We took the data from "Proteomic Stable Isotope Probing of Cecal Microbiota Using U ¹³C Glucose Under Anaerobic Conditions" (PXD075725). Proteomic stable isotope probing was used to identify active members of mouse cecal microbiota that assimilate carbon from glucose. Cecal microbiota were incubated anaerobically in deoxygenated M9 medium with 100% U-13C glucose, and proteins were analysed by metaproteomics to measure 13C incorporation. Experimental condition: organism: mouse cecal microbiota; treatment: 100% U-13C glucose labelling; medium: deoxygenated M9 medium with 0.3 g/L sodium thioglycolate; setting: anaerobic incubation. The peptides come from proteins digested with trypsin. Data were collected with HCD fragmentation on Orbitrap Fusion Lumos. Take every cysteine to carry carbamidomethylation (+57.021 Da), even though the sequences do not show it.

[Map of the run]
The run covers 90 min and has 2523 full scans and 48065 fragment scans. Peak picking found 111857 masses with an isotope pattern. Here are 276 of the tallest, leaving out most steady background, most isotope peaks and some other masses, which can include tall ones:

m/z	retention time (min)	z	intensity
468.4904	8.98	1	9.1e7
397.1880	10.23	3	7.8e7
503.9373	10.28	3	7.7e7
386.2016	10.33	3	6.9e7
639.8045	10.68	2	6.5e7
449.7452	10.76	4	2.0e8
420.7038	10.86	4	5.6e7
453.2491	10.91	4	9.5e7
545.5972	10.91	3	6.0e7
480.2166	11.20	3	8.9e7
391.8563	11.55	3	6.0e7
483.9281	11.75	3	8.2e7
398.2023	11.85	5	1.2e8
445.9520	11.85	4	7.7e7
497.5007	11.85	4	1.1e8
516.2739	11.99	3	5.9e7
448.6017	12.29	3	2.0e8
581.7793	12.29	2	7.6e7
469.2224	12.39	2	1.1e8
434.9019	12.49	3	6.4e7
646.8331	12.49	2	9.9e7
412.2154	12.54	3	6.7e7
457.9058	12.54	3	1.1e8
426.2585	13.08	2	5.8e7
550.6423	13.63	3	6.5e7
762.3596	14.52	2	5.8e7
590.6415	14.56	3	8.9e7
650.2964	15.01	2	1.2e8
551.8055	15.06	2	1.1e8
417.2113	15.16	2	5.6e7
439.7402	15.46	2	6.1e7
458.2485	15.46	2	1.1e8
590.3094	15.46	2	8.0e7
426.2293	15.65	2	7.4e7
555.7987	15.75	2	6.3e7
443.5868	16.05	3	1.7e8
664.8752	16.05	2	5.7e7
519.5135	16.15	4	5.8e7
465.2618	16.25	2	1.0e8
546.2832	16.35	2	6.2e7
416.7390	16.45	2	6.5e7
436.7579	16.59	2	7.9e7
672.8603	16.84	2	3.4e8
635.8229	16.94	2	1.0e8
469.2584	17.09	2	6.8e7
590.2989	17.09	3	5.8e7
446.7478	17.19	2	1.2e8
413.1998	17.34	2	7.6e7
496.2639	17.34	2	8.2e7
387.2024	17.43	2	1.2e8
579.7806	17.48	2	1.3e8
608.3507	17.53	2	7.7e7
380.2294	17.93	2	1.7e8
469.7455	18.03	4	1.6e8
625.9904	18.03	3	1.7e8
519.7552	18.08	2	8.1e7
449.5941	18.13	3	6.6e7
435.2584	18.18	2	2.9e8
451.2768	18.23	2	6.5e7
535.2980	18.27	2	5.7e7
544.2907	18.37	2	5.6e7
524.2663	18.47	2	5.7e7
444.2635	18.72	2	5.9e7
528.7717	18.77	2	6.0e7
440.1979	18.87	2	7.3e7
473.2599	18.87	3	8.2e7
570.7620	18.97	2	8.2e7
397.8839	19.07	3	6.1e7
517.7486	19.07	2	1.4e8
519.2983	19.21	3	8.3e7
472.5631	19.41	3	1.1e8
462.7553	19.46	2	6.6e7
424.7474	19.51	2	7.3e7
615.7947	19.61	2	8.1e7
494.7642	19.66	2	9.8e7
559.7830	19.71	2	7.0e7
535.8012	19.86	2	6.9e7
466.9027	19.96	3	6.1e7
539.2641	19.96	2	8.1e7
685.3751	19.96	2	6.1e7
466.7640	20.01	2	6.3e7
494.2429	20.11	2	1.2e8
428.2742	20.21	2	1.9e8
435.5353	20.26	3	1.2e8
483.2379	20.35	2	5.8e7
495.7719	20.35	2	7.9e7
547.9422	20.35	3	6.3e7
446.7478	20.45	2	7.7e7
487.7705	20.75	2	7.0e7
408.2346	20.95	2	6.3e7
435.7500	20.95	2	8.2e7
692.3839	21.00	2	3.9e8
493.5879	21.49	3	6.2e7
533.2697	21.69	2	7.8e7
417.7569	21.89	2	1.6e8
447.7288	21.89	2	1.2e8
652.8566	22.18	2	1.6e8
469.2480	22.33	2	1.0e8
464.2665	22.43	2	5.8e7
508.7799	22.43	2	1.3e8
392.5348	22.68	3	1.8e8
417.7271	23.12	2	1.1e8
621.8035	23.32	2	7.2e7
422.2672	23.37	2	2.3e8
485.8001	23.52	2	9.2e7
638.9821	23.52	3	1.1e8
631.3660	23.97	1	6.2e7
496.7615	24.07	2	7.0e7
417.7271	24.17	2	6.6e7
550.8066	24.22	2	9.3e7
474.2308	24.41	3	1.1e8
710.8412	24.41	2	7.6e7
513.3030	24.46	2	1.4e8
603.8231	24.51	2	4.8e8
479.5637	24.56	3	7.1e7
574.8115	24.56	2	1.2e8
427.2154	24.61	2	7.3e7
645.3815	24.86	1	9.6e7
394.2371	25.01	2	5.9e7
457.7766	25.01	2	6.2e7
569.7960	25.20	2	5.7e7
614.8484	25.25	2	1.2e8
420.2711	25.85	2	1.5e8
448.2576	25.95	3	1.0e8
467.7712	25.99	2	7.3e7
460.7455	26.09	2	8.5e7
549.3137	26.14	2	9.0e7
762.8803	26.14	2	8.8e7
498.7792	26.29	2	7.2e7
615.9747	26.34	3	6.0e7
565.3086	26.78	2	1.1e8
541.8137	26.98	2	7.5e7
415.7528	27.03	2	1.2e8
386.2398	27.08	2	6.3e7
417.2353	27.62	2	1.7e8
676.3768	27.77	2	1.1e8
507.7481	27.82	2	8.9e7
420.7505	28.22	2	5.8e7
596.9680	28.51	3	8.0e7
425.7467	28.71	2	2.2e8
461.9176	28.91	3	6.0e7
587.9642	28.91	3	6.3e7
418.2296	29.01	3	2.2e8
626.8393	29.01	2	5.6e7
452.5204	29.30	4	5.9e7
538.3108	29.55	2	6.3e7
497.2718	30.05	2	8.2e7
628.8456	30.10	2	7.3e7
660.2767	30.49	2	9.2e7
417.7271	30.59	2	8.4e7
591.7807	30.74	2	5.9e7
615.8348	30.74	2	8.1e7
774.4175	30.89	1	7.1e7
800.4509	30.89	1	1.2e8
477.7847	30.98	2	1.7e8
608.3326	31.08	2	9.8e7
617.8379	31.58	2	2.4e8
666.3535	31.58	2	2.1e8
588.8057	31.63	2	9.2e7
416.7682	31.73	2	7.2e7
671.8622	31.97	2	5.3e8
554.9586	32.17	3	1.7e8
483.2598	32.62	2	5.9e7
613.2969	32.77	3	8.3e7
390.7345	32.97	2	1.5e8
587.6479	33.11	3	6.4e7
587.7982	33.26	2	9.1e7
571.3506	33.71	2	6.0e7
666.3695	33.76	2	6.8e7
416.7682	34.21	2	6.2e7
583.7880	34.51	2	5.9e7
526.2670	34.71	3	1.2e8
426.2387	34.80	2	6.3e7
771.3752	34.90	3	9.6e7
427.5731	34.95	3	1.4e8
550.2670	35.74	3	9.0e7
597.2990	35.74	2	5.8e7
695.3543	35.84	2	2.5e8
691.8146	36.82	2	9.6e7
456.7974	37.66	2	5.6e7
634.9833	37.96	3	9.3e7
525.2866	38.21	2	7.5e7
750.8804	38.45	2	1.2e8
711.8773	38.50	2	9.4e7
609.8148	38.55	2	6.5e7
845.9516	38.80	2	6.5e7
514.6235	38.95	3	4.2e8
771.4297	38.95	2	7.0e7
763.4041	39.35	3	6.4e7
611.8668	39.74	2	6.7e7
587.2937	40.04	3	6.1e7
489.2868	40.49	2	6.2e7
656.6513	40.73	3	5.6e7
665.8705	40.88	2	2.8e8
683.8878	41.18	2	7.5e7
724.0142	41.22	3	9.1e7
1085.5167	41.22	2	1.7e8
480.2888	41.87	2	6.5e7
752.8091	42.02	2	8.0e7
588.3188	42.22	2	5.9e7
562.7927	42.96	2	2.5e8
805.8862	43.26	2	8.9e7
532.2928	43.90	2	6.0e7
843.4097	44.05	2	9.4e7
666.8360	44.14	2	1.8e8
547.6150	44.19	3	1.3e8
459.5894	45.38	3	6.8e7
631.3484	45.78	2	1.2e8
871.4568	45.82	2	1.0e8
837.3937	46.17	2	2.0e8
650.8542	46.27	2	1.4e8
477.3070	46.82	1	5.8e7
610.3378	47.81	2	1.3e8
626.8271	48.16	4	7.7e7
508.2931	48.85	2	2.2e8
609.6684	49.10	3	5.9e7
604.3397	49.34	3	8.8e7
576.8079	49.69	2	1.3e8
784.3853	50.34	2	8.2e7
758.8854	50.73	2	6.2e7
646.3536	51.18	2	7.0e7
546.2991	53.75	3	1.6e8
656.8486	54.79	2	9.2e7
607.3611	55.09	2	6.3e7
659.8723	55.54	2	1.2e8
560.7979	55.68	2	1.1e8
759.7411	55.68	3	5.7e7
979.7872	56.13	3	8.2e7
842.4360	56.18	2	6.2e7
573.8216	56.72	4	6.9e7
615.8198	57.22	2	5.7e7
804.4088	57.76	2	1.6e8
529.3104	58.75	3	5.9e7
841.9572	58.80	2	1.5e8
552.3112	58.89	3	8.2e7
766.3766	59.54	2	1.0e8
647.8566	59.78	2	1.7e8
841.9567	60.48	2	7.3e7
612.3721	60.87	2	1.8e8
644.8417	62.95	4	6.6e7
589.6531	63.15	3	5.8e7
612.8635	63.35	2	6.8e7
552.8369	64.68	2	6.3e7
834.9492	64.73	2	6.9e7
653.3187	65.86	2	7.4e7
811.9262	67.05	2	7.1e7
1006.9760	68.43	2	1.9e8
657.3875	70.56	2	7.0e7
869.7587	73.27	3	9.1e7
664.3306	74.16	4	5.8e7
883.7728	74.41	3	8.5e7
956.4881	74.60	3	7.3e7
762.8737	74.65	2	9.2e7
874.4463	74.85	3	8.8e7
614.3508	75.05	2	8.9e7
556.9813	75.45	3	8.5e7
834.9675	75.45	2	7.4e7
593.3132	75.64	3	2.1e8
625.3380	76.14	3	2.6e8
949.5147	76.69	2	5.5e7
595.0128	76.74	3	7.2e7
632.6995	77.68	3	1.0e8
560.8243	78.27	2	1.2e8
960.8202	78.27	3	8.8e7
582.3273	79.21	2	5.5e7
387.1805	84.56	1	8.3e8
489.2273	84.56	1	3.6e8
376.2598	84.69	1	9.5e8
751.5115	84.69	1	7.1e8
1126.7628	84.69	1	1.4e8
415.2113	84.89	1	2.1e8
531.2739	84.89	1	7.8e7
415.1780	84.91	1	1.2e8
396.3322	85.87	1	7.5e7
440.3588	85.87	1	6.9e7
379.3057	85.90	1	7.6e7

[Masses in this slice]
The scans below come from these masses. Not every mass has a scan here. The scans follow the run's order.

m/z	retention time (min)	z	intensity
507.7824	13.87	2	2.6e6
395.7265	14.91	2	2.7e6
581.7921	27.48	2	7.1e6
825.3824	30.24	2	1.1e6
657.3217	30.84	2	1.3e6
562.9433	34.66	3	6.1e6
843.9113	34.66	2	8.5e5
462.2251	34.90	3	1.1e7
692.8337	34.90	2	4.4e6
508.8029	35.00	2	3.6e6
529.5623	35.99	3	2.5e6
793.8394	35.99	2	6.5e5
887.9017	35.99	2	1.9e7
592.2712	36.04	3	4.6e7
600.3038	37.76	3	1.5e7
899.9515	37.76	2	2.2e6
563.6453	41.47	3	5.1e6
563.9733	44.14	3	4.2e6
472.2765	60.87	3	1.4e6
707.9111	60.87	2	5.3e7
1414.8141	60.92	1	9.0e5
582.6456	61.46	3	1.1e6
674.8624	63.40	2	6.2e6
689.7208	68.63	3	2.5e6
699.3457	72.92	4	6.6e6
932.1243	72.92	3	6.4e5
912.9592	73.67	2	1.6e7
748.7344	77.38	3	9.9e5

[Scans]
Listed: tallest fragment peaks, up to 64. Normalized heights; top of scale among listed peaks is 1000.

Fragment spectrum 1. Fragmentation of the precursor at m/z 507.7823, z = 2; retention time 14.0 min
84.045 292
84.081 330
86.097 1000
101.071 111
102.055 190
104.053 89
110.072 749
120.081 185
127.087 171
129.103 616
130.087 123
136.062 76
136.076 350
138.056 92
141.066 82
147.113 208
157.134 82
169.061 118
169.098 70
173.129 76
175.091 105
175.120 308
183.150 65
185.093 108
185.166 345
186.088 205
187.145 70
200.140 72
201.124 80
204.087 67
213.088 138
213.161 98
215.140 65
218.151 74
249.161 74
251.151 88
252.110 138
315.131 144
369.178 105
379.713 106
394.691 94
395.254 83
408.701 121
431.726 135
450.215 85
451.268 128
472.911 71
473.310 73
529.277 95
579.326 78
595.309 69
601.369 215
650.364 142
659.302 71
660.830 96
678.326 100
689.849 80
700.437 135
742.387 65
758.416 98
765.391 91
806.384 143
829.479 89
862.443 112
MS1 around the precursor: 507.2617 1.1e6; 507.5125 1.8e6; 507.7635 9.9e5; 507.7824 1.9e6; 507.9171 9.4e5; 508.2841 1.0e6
Top candidate: ANEVQAAIAK - confident, 99%
Explained peaks:
147.113  y1
218.151  y2
473.310  y5
601.369  y6
700.437  y7
829.479  y8
186.088  b2
315.131  b3
129.103  y1-H2O
130.087  y1-NH3
200.140  y2-H2O
201.124  y2-NH3
169.061  b2-NH3
84.045  immonium E-H2O
84.081  immonium K-NH3
86.097  immonium L/I
101.071  immonium Q
102.055  immonium E

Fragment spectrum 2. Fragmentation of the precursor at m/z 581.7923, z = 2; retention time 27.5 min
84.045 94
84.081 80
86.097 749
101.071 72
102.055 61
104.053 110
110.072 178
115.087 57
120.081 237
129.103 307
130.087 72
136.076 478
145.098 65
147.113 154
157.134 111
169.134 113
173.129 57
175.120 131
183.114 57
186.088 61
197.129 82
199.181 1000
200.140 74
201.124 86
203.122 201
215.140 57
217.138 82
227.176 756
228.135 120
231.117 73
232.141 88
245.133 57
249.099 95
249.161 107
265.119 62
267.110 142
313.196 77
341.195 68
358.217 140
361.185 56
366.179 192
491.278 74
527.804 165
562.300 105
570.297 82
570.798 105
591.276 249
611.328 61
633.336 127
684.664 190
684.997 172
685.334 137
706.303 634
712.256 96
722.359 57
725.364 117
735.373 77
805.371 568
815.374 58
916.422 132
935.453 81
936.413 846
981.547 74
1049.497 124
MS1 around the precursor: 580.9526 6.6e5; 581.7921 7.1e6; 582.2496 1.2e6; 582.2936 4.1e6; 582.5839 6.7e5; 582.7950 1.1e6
Top candidate: ILMVDTEEGR - confident, 99%
Explained peaks:
175.120  y1
232.141  y2
361.185  y3
591.276  y5
706.303  y6
805.371  y7
936.413  y8
1049.497  y9
227.176  b2
358.217  b3
199.181  a2
203.122  internal-MV-CO
217.138  internal-LM-CO
231.117  internal-MV
245.133  internal-LM
84.045  immonium E-H2O
86.097  immonium L/I
102.055  immonium E
104.053  immonium M
Apparently also in the isolation window: EHVPVYVTEDMVGHK (3+, m/z 580.62): y1 147.113, b2 267.110, y3 341.195, b3 366.179, b5 562.300, b6 725.364, y7 815.374, y8 916.422

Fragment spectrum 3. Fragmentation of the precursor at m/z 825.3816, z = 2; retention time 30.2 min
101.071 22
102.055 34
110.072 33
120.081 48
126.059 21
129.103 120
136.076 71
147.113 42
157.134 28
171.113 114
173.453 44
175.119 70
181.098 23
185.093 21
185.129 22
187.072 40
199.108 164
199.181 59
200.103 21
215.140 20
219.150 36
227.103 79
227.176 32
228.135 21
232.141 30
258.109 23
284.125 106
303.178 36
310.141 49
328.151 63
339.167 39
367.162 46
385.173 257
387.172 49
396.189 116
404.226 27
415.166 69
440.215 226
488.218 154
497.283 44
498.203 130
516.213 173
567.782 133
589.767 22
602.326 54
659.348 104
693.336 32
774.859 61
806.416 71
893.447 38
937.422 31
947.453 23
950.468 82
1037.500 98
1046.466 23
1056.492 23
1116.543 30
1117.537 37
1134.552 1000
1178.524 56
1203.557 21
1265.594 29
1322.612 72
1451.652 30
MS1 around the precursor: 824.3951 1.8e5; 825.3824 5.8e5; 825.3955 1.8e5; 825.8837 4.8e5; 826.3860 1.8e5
Top candidate: TPEGMPSGSFGPTTAGR - confident, 99%
Explained peaks:
175.119  y1
232.141  y2
303.178  y3
404.226  y4
602.326  y6
659.348  y7
806.416  y8
893.447  y9
950.468  y10
1037.500  y11
1134.552  y12
567.782  y12 2+
1265.594  y13
1322.612  y14
1451.652  y15
774.859  y16 2+
199.108  b2
328.151  b3
385.173  b4
516.213  b5
1116.543  y12-H2O
1117.537  y12-NH3
181.098  b2-H2O
310.141  b3-H2O
367.162  b4-H2O
498.203  b5-H2O
171.113  a2
488.218  a5
185.093  internal-PS
187.072  internal-EG
227.103  internal-PE
284.125  internal-PEG
415.166  internal-PEGM
102.055  immonium E
120.081  immonium F

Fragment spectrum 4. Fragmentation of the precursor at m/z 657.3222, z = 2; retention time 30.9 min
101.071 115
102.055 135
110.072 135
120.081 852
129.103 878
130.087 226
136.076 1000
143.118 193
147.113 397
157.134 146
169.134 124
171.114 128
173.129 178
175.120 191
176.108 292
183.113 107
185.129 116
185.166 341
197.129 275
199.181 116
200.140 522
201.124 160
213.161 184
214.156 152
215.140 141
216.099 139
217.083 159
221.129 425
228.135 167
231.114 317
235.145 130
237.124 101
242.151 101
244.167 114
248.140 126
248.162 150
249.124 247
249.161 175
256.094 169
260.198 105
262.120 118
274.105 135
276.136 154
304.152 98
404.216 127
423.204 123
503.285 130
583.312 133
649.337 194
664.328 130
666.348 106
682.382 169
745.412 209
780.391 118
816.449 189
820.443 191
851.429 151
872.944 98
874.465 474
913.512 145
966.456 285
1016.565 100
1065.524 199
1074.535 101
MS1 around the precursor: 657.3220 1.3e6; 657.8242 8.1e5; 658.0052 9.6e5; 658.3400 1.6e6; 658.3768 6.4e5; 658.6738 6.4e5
Top candidate: FTVDANYVQEK - confident, 99%
Explained peaks:
147.113  y1
404.216  y3
503.285  y4
666.348  y5
780.391  y6
851.429  y7
966.456  y8
1065.524  y9
249.124  b2
129.103  y1-H2O
130.087  y1-NH3
231.114  b2-H2O
221.129  a2
101.071  immonium Q
102.055  immonium E
120.081  immonium F
136.076  immonium Y

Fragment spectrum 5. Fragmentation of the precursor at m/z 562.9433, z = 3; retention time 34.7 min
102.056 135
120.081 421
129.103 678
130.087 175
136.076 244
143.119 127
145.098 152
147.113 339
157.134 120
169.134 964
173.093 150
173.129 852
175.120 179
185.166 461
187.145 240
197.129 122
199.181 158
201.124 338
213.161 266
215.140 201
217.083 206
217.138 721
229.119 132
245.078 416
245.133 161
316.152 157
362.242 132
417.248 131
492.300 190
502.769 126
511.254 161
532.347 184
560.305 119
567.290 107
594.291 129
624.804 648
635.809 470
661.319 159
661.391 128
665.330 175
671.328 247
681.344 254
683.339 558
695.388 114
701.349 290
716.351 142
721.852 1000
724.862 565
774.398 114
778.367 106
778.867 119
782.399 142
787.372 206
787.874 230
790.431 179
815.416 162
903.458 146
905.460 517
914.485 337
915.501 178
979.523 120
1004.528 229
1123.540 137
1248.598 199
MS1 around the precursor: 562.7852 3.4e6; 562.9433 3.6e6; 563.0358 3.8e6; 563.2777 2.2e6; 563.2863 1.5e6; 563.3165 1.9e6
Top candidate: LMTAFGYNKEDIER - confident, 99%
Explained peaks:
175.120  y1
417.248  y3
661.319  y5
903.458  y7
1123.540  y9
635.809  y10 2+
671.328  y11 2+
721.852  y12 2+
787.372  y13 2+
245.133  b2
778.367  y13-H2O 2+
217.138  a2
102.056  immonium E
120.081  immonium F
136.076  immonium Y
778.867  y13-H2O 2+ M+1
787.874  y13 2+ M+1

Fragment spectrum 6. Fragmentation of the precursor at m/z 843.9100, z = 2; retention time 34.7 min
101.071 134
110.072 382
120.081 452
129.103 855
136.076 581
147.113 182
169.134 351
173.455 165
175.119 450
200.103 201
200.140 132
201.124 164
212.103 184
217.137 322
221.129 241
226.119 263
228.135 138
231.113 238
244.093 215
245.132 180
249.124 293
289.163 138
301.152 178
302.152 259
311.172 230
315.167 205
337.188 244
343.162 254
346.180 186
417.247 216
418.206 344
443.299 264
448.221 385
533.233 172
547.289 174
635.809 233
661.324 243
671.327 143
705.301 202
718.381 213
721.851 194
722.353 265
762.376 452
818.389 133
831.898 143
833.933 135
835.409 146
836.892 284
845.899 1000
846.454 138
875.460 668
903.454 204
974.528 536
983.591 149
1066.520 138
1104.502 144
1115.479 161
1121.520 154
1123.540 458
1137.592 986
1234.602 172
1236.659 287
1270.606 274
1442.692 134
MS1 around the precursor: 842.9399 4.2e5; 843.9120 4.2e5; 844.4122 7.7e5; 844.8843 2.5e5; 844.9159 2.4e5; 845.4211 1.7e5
Same neutral mass as scan 5, at another charge and at about the same time. The peaks in common include scan 5's b2, y1, y3, y7, y9, y10 2+, y11 2+ and y12 2+.
Top candidate: LMTAFGYNKEDIER - confident, 99%
Explained peaks:
175.119  y1
417.247  y3
903.454  y7
1066.520  y8
1123.540  y9
1270.606  y10
635.809  y10 2+
671.327  y11 2+
1442.692  y12
721.851  y12 2+
245.132  b2
346.180  b3
217.137  a2
120.081  immonium F
136.076  immonium Y
722.353  y12 2+ M+1
Apparently also in the isolation window: FTAQVYVLTKDEGGR (2+, m/z 842.44): b2 249.124, y3 289.163, y4 418.206, b4 448.221, y5 533.233, b5 547.289, y6 661.324, y7 762.376, y8 875.460, y9 974.528, y10 1137.592, y11 1236.659

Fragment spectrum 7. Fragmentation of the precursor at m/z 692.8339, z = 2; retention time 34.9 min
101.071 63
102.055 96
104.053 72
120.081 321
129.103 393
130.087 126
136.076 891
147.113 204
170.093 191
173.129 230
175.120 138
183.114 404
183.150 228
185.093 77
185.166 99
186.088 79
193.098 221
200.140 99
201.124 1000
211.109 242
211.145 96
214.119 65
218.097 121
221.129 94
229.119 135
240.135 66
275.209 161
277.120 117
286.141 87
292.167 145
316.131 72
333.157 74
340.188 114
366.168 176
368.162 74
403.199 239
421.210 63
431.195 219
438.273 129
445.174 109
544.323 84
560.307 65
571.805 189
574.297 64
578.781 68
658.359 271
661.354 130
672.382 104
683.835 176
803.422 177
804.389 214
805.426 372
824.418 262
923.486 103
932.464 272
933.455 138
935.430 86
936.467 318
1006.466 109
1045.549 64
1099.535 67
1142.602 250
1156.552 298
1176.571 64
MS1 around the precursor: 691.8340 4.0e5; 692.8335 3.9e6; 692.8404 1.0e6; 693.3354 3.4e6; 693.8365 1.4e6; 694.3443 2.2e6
Top candidate: EVGYMFGYYKK - confident, 99%
Explained peaks:
147.113  y1
275.209  y2
438.273  y3
658.359  y5
805.426  y6
936.467  y7
1099.535  y8
1156.552  y9
578.781  y9 2+
229.119  b2
286.141  b3
129.103  y1-H2O
130.087  y1-NH3
211.109  b2-H2O
431.195  b4-H2O
102.055  a1
201.124  a2
683.835  p-H2O 2+
292.167  internal-YK
368.162  internal-FGY
104.053  immonium M
120.081  immonium F
136.076  immonium Y
Apparently also in the isolation window: QGFEVYTAAEAAK (2+, m/z 692.84): b2 186.088, b3 333.157, y6 560.307, y7 661.354, y8 824.418, y9 923.486

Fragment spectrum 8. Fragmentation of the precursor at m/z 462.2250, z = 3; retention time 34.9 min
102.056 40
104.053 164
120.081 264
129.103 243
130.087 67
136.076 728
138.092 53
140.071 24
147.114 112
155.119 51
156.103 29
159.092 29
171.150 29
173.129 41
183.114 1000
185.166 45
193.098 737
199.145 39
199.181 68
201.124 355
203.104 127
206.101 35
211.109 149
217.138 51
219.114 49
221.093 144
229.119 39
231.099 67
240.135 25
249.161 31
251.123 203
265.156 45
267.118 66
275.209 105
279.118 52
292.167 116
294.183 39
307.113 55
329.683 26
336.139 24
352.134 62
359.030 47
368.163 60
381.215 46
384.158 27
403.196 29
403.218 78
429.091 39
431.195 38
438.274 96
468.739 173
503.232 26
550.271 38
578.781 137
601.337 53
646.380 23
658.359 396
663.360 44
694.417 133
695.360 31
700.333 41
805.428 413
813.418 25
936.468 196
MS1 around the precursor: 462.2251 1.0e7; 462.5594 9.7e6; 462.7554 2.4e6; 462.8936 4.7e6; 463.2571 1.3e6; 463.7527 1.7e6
The same neutral mass as scan 7, in a different charge state and at about the same time. Shared peaks include that scan's b2, y1, y2, y3, y5, y6, y7 and y9 2+.
Top candidate: EVGYMFGYYKK - confident, 99%
Explained peaks:
147.114  y1
275.209  y2
438.274  y3
601.337  y4
658.359  y5
329.683  y5 2+
805.428  y6
403.218  y6 2+
936.468  y7
468.739  y7 2+
550.271  y8 2+
578.781  y9 2+
229.119  b2
129.103  y1-H2O
130.087  y1-NH3
211.109  b2-H2O
431.195  b4-H2O
102.056  a1
201.124  a2
193.098  internal-GY-CO
221.093  internal-GY
251.123  internal-MF-CO
279.118  internal-MF
292.167  internal-YK
336.139  internal-MFG
352.134  internal-GYM
368.163  internal-FGY
384.158  internal-GYY
104.053  immonium M
120.081  immonium F
136.076  immonium Y

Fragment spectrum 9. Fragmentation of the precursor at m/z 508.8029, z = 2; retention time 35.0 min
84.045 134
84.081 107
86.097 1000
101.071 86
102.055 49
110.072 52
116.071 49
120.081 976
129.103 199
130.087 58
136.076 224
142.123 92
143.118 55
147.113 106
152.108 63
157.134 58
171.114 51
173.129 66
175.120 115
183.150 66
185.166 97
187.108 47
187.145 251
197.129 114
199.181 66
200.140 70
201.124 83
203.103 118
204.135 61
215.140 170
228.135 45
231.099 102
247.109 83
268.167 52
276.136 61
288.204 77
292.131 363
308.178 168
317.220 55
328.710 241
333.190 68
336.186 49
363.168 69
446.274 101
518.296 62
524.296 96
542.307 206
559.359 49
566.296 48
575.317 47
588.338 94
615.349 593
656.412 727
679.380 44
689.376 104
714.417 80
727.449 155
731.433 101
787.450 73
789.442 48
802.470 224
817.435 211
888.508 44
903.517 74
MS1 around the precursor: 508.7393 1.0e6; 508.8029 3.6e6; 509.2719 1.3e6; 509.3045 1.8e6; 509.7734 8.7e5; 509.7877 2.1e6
Top candidate: ITASIDVIGK - confident, 99%
Explained peaks:
147.113  y1
204.135  y2
317.220  y3
731.433  y7
802.470  y8
903.517  y9
215.140  b2
129.103  y1-H2O
130.087  y1-NH3
187.108  y2-NH3
197.129  b2-H2O
268.167  b3-H2O
187.145  a2
84.081  immonium K-NH3
86.097  immonium L/I
Apparently also in the isolation window: SGFAPIIGTR (2+, m/z 509.79): y1 175.120, b3 292.131, y3 333.190, b4 363.168, y4 446.274, y5 559.359, y6 656.412, y7 727.449

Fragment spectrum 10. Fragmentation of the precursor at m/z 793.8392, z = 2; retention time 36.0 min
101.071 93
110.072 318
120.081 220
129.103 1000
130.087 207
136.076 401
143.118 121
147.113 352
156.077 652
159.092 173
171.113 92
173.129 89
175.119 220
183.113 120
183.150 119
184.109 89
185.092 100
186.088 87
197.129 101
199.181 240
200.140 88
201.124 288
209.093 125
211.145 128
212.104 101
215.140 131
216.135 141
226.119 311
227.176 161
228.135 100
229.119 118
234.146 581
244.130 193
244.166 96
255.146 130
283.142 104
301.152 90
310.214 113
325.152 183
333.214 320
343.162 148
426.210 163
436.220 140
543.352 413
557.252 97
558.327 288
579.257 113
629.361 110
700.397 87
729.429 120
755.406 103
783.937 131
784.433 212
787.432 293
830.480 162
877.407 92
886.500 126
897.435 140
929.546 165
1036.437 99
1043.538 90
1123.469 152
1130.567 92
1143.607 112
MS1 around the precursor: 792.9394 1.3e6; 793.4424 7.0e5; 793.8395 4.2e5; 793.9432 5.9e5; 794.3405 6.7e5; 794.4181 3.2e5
Top candidate: DKGYSSFNMMGNVH - confident, 99%
Explained peaks:
156.077  y1
255.146  y2
426.210  y4
557.252  y5
1036.437  y9
1123.469  y10
244.130  b2
301.152  b3
226.119  b2-H2O
283.142  b3-H2O
216.135  a2
436.220  internal-KGYS
110.072  immonium H
120.081  immonium F
136.076  immonium Y

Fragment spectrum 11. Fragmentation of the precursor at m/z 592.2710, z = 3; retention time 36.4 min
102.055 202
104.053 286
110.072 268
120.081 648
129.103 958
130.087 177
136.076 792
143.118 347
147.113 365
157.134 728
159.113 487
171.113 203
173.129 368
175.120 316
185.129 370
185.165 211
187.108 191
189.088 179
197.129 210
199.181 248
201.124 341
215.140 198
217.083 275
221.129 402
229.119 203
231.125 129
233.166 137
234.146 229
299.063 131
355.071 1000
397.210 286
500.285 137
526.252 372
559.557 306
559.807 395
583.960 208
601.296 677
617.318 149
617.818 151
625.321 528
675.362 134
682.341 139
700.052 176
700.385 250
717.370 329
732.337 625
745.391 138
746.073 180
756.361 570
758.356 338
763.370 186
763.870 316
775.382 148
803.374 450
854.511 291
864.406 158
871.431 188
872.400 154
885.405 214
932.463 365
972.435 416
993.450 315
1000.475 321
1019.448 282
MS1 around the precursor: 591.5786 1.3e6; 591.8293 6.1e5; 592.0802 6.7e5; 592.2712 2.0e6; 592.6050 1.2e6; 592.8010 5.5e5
Top candidate: IRDTDMASEMVEYSK - confident, 99%
Explained peaks:
147.113  y1
234.146  y2
397.210  y3
526.252  y4
625.321  y5
756.361  y6
885.405  y7
972.435  y8
601.296  b5
732.337  b6
803.374  b7
1019.448  b9
129.103  y1-H2O
130.087  y1-NH3
872.400  b8-H2O
775.382  a7
102.055  immonium E
104.053  immonium M
136.076  immonium Y

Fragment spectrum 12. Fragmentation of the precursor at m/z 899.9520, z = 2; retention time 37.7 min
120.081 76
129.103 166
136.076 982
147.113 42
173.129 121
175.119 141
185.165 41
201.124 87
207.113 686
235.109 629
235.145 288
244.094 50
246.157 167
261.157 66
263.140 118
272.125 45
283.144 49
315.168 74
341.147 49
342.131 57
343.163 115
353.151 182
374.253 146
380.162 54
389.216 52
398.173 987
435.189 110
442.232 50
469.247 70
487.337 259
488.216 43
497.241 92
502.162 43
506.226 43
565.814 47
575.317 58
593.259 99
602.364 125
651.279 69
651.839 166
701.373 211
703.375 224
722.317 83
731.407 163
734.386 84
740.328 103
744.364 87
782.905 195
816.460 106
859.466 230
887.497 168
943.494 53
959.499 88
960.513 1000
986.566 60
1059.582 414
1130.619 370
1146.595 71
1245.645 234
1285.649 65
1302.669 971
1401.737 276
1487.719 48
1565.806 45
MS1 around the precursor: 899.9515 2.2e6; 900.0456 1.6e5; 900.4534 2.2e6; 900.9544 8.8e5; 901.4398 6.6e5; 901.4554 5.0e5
Top candidate: SFYVGDAVTQEDIKAR - confident, 99%
Explained peaks:
175.119  y1
246.157  y2
374.253  y3
487.337  y4
602.364  y5
731.407  y6
859.466  y7
960.513  y8
1059.582  y9
1130.619  y10
565.814  y10 2+
1245.645  y11
1302.669  y12
651.839  y12 2+
1401.737  y13
701.373  y13 2+
782.905  y14 2+
235.109  b2
398.173  b3
497.241  b4
740.328  b7
943.494  y8-NH3
1285.649  y12-NH3
380.162  b3-H2O
651.279  b6-H2O
722.317  b7-H2O
207.113  a2
469.247  a4
173.129  internal-VT-CO
201.124  internal-VT
235.145  internal-YV-CO
244.094  internal-GDA
263.140  internal-YV
272.125  internal-VGD
343.163  internal-VGDA
435.189  internal-YVGD
120.081  immonium F
136.076  immonium Y

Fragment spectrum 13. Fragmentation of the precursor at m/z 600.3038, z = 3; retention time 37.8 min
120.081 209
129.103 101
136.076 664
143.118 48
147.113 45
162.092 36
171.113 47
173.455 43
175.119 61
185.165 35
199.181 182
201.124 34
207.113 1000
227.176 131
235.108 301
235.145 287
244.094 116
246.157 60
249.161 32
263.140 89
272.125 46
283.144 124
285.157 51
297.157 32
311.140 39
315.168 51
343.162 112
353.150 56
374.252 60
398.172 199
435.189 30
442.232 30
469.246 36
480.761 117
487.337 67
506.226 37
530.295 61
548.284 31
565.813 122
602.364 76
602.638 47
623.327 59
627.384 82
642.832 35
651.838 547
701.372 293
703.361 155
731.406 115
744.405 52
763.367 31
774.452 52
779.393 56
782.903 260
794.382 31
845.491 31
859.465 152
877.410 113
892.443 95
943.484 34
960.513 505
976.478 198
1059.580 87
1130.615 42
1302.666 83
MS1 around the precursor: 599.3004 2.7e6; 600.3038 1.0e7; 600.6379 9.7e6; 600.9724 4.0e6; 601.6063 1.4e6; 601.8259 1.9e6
Same neutral mass as scan 12, at another charge and at about the same time. The peaks in common include that scan's y8, y9, y10, y10 2+, y12, y12 2+, y13 2+ and y14 2+.
Top candidate: SFYVGDAVTQEDIKAR - confident, 99%
Explained peaks:
175.119  y1
246.157  y2
374.252  y3
487.337  y4
602.364  y5
731.406  y6
859.465  y7
960.513  y8
480.761  y8 2+
1059.580  y9
530.295  y9 2+
1130.615  y10
565.813  y10 2+
623.327  y11 2+
1302.666  y12
651.838  y12 2+
701.372  y13 2+
782.903  y14 2+
235.108  b2
398.172  b3
943.484  y8-NH3
642.832  y12-H2O 2+
207.113  a2
143.118  internal-AV-CO
171.113  internal-AV
201.124  internal-VT
235.145  internal-YV-CO
244.094  internal-GDA
263.140  internal-YV
272.125  internal-VGD
283.144  internal-FY-CO
311.140  internal-FY
343.162  internal-VGDA
435.189  internal-YVGD
120.081  immonium F
136.076  immonium Y

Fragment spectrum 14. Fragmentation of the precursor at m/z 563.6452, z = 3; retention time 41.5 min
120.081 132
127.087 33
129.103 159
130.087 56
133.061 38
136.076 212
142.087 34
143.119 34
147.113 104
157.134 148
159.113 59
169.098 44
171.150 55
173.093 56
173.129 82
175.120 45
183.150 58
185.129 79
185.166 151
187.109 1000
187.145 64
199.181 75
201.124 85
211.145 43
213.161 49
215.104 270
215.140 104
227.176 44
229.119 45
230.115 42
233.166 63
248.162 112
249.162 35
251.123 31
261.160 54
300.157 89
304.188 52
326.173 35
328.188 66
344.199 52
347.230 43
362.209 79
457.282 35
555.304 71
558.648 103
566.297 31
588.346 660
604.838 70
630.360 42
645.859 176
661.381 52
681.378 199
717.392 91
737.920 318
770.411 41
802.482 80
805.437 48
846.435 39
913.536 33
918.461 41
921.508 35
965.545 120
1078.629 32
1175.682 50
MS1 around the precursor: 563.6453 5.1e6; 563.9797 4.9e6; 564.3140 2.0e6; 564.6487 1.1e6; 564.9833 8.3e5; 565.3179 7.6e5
Top candidate: DVLADPIYNNKVVTK - tentative, 50% / DVLADPLYNNKVVTK - tentative, 50%
Mass alone cannot separate the I and L versions.
Explained peaks, assuming the first:
147.113  y1
248.162  y2
347.230  y3
802.482  y7
965.545  y8
1078.629  y9
1175.682  y10
588.346  y10 2+
645.859  y11 2+
681.378  y12 2+
737.920  y13 2+
215.104  b2
328.188  b3
129.103  y1-H2O
130.087  y1-NH3
215.140  y4-NH3 2+
187.109  a2
157.134  internal-LA-CO
173.129  internal-VT-CO
183.150  internal-PI-CO
185.129  internal-LA
185.166  internal-VL-CO
201.124  internal-VT
211.145  internal-PI
213.161  internal-VL
300.157  internal-LAD
326.173  internal-DPI
136.076  immonium Y

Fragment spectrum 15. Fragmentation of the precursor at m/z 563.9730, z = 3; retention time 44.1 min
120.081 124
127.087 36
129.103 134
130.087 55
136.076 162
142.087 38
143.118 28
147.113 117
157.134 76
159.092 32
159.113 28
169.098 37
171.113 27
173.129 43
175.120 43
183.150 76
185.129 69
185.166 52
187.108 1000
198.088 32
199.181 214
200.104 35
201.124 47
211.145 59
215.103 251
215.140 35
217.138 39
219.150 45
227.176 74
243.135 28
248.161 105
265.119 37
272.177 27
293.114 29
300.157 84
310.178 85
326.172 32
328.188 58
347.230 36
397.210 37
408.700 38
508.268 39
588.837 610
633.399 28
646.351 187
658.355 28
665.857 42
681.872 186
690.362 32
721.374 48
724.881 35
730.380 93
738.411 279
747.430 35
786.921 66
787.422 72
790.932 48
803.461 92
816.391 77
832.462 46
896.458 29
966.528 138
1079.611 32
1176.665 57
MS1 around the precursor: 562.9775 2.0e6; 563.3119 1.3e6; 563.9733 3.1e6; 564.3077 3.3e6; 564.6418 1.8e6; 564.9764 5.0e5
Top candidate: DVLADPLYN(deam)NKVVTK - tentative, 60% / DVLADPIYN(deam)NKVVTK - doubtful, 20% / DVLADPIYNN(deam)KVVTK - doubtful, 15%
Explained peaks, assuming the first:
147.113  y1
248.161  y2
347.230  y3
803.461  y7
966.528  y8
1079.611  y9
1176.665  y10
588.837  y10 2+
646.351  y11 2+
681.872  y12 2+
738.411  y13 2+
215.103  b2
328.188  b3
129.103  y1-H2O
130.087  y1-NH3
215.140  y4-NH3 2+
310.178  b3-H2O
187.108  a2
157.134  internal-LA-CO
173.129  internal-VT-CO
183.150  internal-PL-CO
185.129  internal-LA
201.124  internal-VT
211.145  internal-PL
300.157  internal-LAD
326.172  internal-DPL
397.210  internal-LADP
136.076  immonium Y

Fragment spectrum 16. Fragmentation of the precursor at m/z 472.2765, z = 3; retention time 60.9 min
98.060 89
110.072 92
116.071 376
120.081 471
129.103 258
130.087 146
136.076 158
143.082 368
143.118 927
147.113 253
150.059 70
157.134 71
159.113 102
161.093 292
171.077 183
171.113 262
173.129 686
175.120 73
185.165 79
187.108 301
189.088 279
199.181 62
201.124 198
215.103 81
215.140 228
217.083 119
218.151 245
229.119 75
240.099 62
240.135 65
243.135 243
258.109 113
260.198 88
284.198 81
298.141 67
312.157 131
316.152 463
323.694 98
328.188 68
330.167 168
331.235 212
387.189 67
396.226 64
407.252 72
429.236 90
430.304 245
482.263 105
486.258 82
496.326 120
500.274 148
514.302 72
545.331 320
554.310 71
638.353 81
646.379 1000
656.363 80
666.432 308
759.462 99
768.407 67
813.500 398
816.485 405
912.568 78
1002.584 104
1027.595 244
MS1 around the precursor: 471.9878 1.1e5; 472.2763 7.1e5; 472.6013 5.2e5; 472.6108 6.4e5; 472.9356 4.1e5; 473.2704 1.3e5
Top candidate: AVLESVGITDVLAK - confident, 99%
Explained peaks:
147.113  y1
218.151  y2
331.235  y3
430.304  y4
545.331  y5
646.379  y6
323.694  y6 2+
759.462  y7
816.485  y8
1002.584  y10
171.113  b2
284.198  b3
500.274  b5
656.363  b7
129.103  y1-H2O
130.087  y1-NH3
201.124  y2-NH3
482.263  b5-H2O
638.353  b7-H2O
143.118  a2
298.141  internal-ESV-H2O
312.157  internal-LES-H2O
316.152  internal-ESV
328.188  internal-DVL
330.167  internal-LES
387.189  internal-GITD
429.236  internal-VLES

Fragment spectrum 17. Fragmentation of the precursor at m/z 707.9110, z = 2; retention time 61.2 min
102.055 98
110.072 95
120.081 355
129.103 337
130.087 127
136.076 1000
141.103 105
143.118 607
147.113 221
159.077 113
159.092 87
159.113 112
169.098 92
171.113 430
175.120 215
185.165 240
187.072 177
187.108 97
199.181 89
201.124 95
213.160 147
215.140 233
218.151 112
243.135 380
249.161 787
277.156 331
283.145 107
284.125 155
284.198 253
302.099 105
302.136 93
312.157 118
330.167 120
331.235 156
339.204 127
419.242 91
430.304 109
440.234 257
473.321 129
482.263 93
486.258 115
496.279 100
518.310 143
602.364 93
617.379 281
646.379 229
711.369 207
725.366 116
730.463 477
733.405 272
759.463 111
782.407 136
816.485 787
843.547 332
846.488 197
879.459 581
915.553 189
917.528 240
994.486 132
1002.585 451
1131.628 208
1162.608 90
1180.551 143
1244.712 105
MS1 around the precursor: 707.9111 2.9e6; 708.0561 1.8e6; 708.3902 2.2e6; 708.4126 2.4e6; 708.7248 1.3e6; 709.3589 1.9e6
The same neutral mass as scan 16, at another charge and at about the same time. The peaks in common include scan 16's y1, y2, y3, y4, y6, y7, y8 and y10.
Top candidate: AVLESVGITDVLAK - confident, 99%
Explained peaks:
147.113  y1
218.151  y2
331.235  y3
430.304  y4
646.379  y6
759.463  y7
816.485  y8
915.553  y9
1002.585  y10
1131.628  y11
1244.712  y12
171.113  b2
284.198  b3
129.103  y1-H2O
130.087  y1-NH3
201.124  y2-NH3
482.263  b5-H2O
143.118  a2
312.157  internal-LES-H2O
330.167  internal-LES
102.055  immonium E
Apparently also in the isolation window: APHLVVILVGEDPASQSYVK (3+, m/z 708.06): b2 169.098, b4 419.242, y4 496.279, b5 518.310, b6 617.379, y6 711.369, b7 730.463, y7 782.407, b8 843.547, y8 879.459, y9 994.486, y11 1180.551

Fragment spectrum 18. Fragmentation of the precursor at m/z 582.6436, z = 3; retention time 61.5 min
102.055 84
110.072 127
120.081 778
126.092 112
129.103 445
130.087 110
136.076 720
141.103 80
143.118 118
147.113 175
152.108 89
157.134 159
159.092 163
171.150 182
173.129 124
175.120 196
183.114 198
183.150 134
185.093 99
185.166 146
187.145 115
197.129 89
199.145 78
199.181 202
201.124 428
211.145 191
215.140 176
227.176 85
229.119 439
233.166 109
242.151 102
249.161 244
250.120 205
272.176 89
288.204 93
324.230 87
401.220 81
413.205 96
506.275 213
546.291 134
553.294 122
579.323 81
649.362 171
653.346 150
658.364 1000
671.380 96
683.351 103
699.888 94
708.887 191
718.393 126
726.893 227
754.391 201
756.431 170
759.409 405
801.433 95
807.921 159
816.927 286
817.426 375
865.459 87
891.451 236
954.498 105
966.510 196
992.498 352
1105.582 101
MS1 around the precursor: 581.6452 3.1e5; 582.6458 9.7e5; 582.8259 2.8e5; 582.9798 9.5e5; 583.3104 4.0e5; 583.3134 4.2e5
Top candidate: IDTTPLITHTFPFSR - confident, 99%
Explained peaks:
175.120  y1
506.275  y4
653.346  y5
754.391  y6
891.451  y7
992.498  y8
1105.582  y9
553.294  y9 2+
658.364  y11 2+
708.887  y12 2+
759.409  y13 2+
816.927  y14 2+
229.119  b2
649.362  y11-H2O 2+
699.888  y12-H2O 2+
807.921  y14-H2O 2+
413.205  b4-H2O
201.124  a2
183.150  internal-PL-CO
187.145  internal-IT-CO
197.129  internal-IT-H2O
199.181  internal-LI-CO
211.145  internal-PL
215.140  internal-IT
227.176  internal-LI
324.230  internal-PLI
110.072  immonium H
120.081  immonium F
817.426  y14 2+ M+1

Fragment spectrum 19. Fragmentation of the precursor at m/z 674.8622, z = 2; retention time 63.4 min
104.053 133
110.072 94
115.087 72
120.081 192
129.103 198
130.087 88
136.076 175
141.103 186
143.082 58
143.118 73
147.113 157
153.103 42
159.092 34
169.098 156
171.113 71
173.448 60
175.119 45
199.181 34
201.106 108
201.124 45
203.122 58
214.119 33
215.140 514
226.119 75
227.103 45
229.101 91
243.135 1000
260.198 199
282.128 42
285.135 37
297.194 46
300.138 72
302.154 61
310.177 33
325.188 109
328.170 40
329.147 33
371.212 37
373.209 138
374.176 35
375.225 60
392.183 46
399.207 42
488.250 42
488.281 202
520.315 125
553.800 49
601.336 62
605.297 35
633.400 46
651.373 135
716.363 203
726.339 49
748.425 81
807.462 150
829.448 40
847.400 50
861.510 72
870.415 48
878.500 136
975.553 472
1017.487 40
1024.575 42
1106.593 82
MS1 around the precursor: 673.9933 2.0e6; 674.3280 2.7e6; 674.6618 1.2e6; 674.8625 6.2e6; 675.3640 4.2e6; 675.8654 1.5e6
Top candidate: IEMPAGVYIDIK - tentative, 50% / LEMPAGVYIDIK - tentative, 50%
Mass alone cannot separate the I and L versions.
Explained peaks, assuming the first:
147.113  y1
260.198  y2
375.225  y3
651.373  y5
807.462  y7
878.500  y8
975.553  y9
488.281  y9 2+
1106.593  y10
553.800  y10 2+
243.135  b2
374.176  b3
129.103  y1-H2O
130.087  y1-NH3
215.140  a2
141.103  internal-PA-CO
169.098  internal-PA
201.106  internal-MP-CO
226.119  internal-PAG
229.101  internal-MP
300.138  internal-MPA
325.188  internal-PAGV
392.183  internal-YID
488.250  internal-PAGVY
601.336  internal-PAGVYI
104.053  immonium M
136.076  immonium Y

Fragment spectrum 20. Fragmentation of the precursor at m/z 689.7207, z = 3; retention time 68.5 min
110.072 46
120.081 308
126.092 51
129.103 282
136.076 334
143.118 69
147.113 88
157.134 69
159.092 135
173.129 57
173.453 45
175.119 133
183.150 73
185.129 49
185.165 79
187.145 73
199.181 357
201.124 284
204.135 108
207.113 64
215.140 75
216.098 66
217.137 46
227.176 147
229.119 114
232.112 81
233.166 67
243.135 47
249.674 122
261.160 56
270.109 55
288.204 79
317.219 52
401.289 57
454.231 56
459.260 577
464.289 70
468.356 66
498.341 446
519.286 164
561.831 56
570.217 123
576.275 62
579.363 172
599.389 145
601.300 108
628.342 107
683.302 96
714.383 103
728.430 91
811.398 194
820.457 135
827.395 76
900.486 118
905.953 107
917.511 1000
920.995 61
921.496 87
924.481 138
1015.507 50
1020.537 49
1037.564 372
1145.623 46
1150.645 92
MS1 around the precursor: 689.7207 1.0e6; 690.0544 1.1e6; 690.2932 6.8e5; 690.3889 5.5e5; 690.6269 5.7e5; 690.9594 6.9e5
Top candidate: IIKLPDNQDIPGDALFIGK - confident, 99%
Explained peaks:
147.113  y1
204.135  y2
317.219  y3
464.289  y4
820.457  y8
917.511  y9
459.260  y9 2+
1145.623  y11
920.995  y17 2+
227.176  b2
468.356  b4
1037.564  b9
519.286  b9 2+
1150.645  b10
129.103  y1-H2O
900.486  y9-NH3
628.342  y12-H2O 2+
1020.537  b9-NH3
199.181  a2
157.134  internal-AL-CO
185.129  internal-AL
201.124  internal-DI-CO
229.119  internal-DI
233.166  internal-LF-CO
261.160  internal-LF
270.109  internal-PGD
454.231  internal-QDIP
570.217  internal-PDNQD
601.300  internal-PGDALF
683.302  internal-PDNQDI
120.081  immonium F
921.496  y17 2+ M+1

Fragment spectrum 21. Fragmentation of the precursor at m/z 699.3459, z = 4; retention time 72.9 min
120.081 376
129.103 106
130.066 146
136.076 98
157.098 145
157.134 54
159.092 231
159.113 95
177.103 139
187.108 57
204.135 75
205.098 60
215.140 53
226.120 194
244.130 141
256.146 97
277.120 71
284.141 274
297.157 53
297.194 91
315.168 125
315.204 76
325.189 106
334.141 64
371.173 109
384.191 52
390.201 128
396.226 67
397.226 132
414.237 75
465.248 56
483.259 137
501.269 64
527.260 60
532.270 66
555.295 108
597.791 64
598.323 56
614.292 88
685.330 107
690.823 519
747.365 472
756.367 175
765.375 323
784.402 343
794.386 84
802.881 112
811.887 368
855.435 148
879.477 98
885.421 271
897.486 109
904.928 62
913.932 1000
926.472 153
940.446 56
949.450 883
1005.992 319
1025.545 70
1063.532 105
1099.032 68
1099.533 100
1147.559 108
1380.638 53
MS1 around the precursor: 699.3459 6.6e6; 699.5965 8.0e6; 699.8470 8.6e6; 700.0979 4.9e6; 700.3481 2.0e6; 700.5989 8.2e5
Top candidate: VGSVASPWLAGFELGEMHAVAASHGEGK - confident, 99%
Explained peaks:
204.135  y2
390.201  y4
527.260  y5
614.292  y6
685.330  y7
756.367  y8
855.435  y9
926.472  y10
1063.532  y11
532.270  y11 2+
597.791  y12 2+
1380.638  y14
690.823  y14 2+
747.365  y15 2+
811.887  y16 2+
885.421  y17 2+
913.932  y18 2+
949.450  y19 2+
1005.992  y20 2+
1099.032  y21 2+
1147.559  y22 2+
765.375  y22 3+
794.386  y23 3+
157.098  b2
244.130  b3
414.237  b5
501.269  b6
598.323  b7
784.402  b8
897.486  b9
1025.545  b11
187.108  y2-NH3
315.168  y3-H2O
802.881  y16-H2O 2+
904.928  y18-H2O 2+
940.446  y19-H2O 2+
226.120  b3-H2O
325.189  b4-H2O
396.226  b5-H2O
483.259  b6-H2O
879.477  b9-H2O
129.103  a2
177.103  internal-GF-CO
205.098  internal-GF
256.146  internal-PW-CO
277.120  internal-FE
284.141  internal-PW
334.141  internal-GFE
371.173  internal-SPW
397.226  internal-PWL
120.081  immonium F
159.092  immonium W
1099.533  y21 2+ M+1

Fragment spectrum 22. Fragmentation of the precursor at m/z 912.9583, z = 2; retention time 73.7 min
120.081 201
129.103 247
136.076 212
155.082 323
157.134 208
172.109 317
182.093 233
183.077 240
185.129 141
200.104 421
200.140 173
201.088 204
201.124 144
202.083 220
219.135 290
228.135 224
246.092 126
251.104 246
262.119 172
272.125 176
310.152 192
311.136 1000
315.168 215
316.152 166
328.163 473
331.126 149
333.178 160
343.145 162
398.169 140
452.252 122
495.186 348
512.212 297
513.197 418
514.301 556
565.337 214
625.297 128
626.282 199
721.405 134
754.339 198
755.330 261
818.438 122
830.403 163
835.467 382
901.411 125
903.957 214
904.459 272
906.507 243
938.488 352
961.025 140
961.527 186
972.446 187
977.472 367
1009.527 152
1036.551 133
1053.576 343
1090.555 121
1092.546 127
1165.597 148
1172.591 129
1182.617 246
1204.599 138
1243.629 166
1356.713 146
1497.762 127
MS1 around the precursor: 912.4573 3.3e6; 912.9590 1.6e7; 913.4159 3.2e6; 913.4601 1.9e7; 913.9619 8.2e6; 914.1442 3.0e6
Top candidate: QAQSDLEFAKFNLNSL - confident, 99%
Explained peaks:
219.135  y2
333.178  y3
835.467  y7
906.507  y8
1053.576  y9
1182.617  y10
1497.762  y13
200.104  b2
328.163  b3
201.124  y2-H2O
315.168  y3-H2O
316.152  y3-NH3
818.438  y7-NH3
1036.551  y9-NH3
1165.597  y10-NH3
182.093  b2-H2O
183.077  b2-NH3
310.152  b3-H2O
311.136  b3-NH3
398.169  b4-NH3
512.212  b5-H2O
513.197  b5-NH3
625.297  b6-H2O
626.282  b6-NH3
754.339  b7-H2O
755.330  b7-NH3
901.411  b8-H2O
972.446  b9-H2O
172.109  a2
903.957  p-H2O 2+
200.140  internal-AK
202.083  internal-NS
228.135  internal-NL
262.119  internal-FN
331.126  internal-QSD
120.081  immonium F
904.459  p-H2O 2+ M+1

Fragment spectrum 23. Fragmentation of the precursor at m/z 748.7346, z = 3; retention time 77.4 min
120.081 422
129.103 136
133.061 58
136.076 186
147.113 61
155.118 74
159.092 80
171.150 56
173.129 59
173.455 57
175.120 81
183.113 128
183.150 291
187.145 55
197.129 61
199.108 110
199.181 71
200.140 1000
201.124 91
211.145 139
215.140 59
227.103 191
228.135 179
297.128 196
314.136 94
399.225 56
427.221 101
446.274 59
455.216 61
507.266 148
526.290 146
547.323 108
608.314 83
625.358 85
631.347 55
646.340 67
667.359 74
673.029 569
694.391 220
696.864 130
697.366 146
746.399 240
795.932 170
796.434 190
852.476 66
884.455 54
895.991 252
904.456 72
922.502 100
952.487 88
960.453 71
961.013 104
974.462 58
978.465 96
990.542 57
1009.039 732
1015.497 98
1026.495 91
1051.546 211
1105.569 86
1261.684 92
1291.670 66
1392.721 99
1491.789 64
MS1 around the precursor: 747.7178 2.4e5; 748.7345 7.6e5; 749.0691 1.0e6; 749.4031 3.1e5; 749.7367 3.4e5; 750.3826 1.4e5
Top candidate: NLPESLVVTSVDDAGKIMSLR - fairly confident, 90%
Explained peaks:
175.120  y1
990.542  y9
1105.569  y10
1291.670  y12
646.340  y12 2+
1392.721  y13
696.864  y13 2+
1491.789  y14
746.399  y14 2+
795.932  y15 2+
895.991  y17 2+
1009.039  y19 2+
673.029  y19 3+
228.135  b2
200.140  a2
314.136  internal-PES
427.221  internal-LPES
526.290  internal-PESLV
625.358  internal-PESLVV
697.366  y13 2+ M+1
796.434  y15 2+ M+1

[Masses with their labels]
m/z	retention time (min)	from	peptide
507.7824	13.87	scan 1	ANEVQAAIAK
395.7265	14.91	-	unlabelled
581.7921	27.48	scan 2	ILMVDTEEGR
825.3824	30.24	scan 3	TPEGMPSGSFGPTTAGR
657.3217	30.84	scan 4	FTVDANYVQEK
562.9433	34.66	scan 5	LMTAFGYNKEDIER
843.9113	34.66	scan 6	LMTAFGYNKEDIER
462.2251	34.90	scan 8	EVGYMFGYYKK
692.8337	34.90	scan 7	EVGYMFGYYKK
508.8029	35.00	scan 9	ITASIDVIGK
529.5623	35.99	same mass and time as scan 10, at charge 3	DKGYSSFNMMGNVH
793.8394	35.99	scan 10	DKGYSSFNMMGNVH
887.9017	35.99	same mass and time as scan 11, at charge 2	IRDTDMASEMVEYSK
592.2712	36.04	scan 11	IRDTDMASEMVEYSK
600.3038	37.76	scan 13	SFYVGDAVTQEDIKAR
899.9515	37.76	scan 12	SFYVGDAVTQEDIKAR
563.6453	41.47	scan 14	DVLADPIYNNKVVTK (I or L uncertain)
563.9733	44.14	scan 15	DVLADPLYN(deam)NKVVTK (site uncertain)
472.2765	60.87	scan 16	AVLESVGITDVLAK
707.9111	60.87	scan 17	AVLESVGITDVLAK
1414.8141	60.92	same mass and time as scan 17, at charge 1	AVLESVGITDVLAK
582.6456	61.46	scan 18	IDTTPLITHTFPFSR
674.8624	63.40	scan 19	IEMPAGVYIDIK (I or L uncertain)
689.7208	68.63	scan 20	IIKLPDNQDIPGDALFIGK
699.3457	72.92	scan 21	VGSVASPWLAGFELGEMHAVAASHGEGK
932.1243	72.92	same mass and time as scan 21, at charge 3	VGSVASPWLAGFELGEMHAVAASHGEGK
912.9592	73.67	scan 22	QAQSDLEFAKFNLNSL
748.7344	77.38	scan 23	NLPESLVVTSVDDAGKIMSLR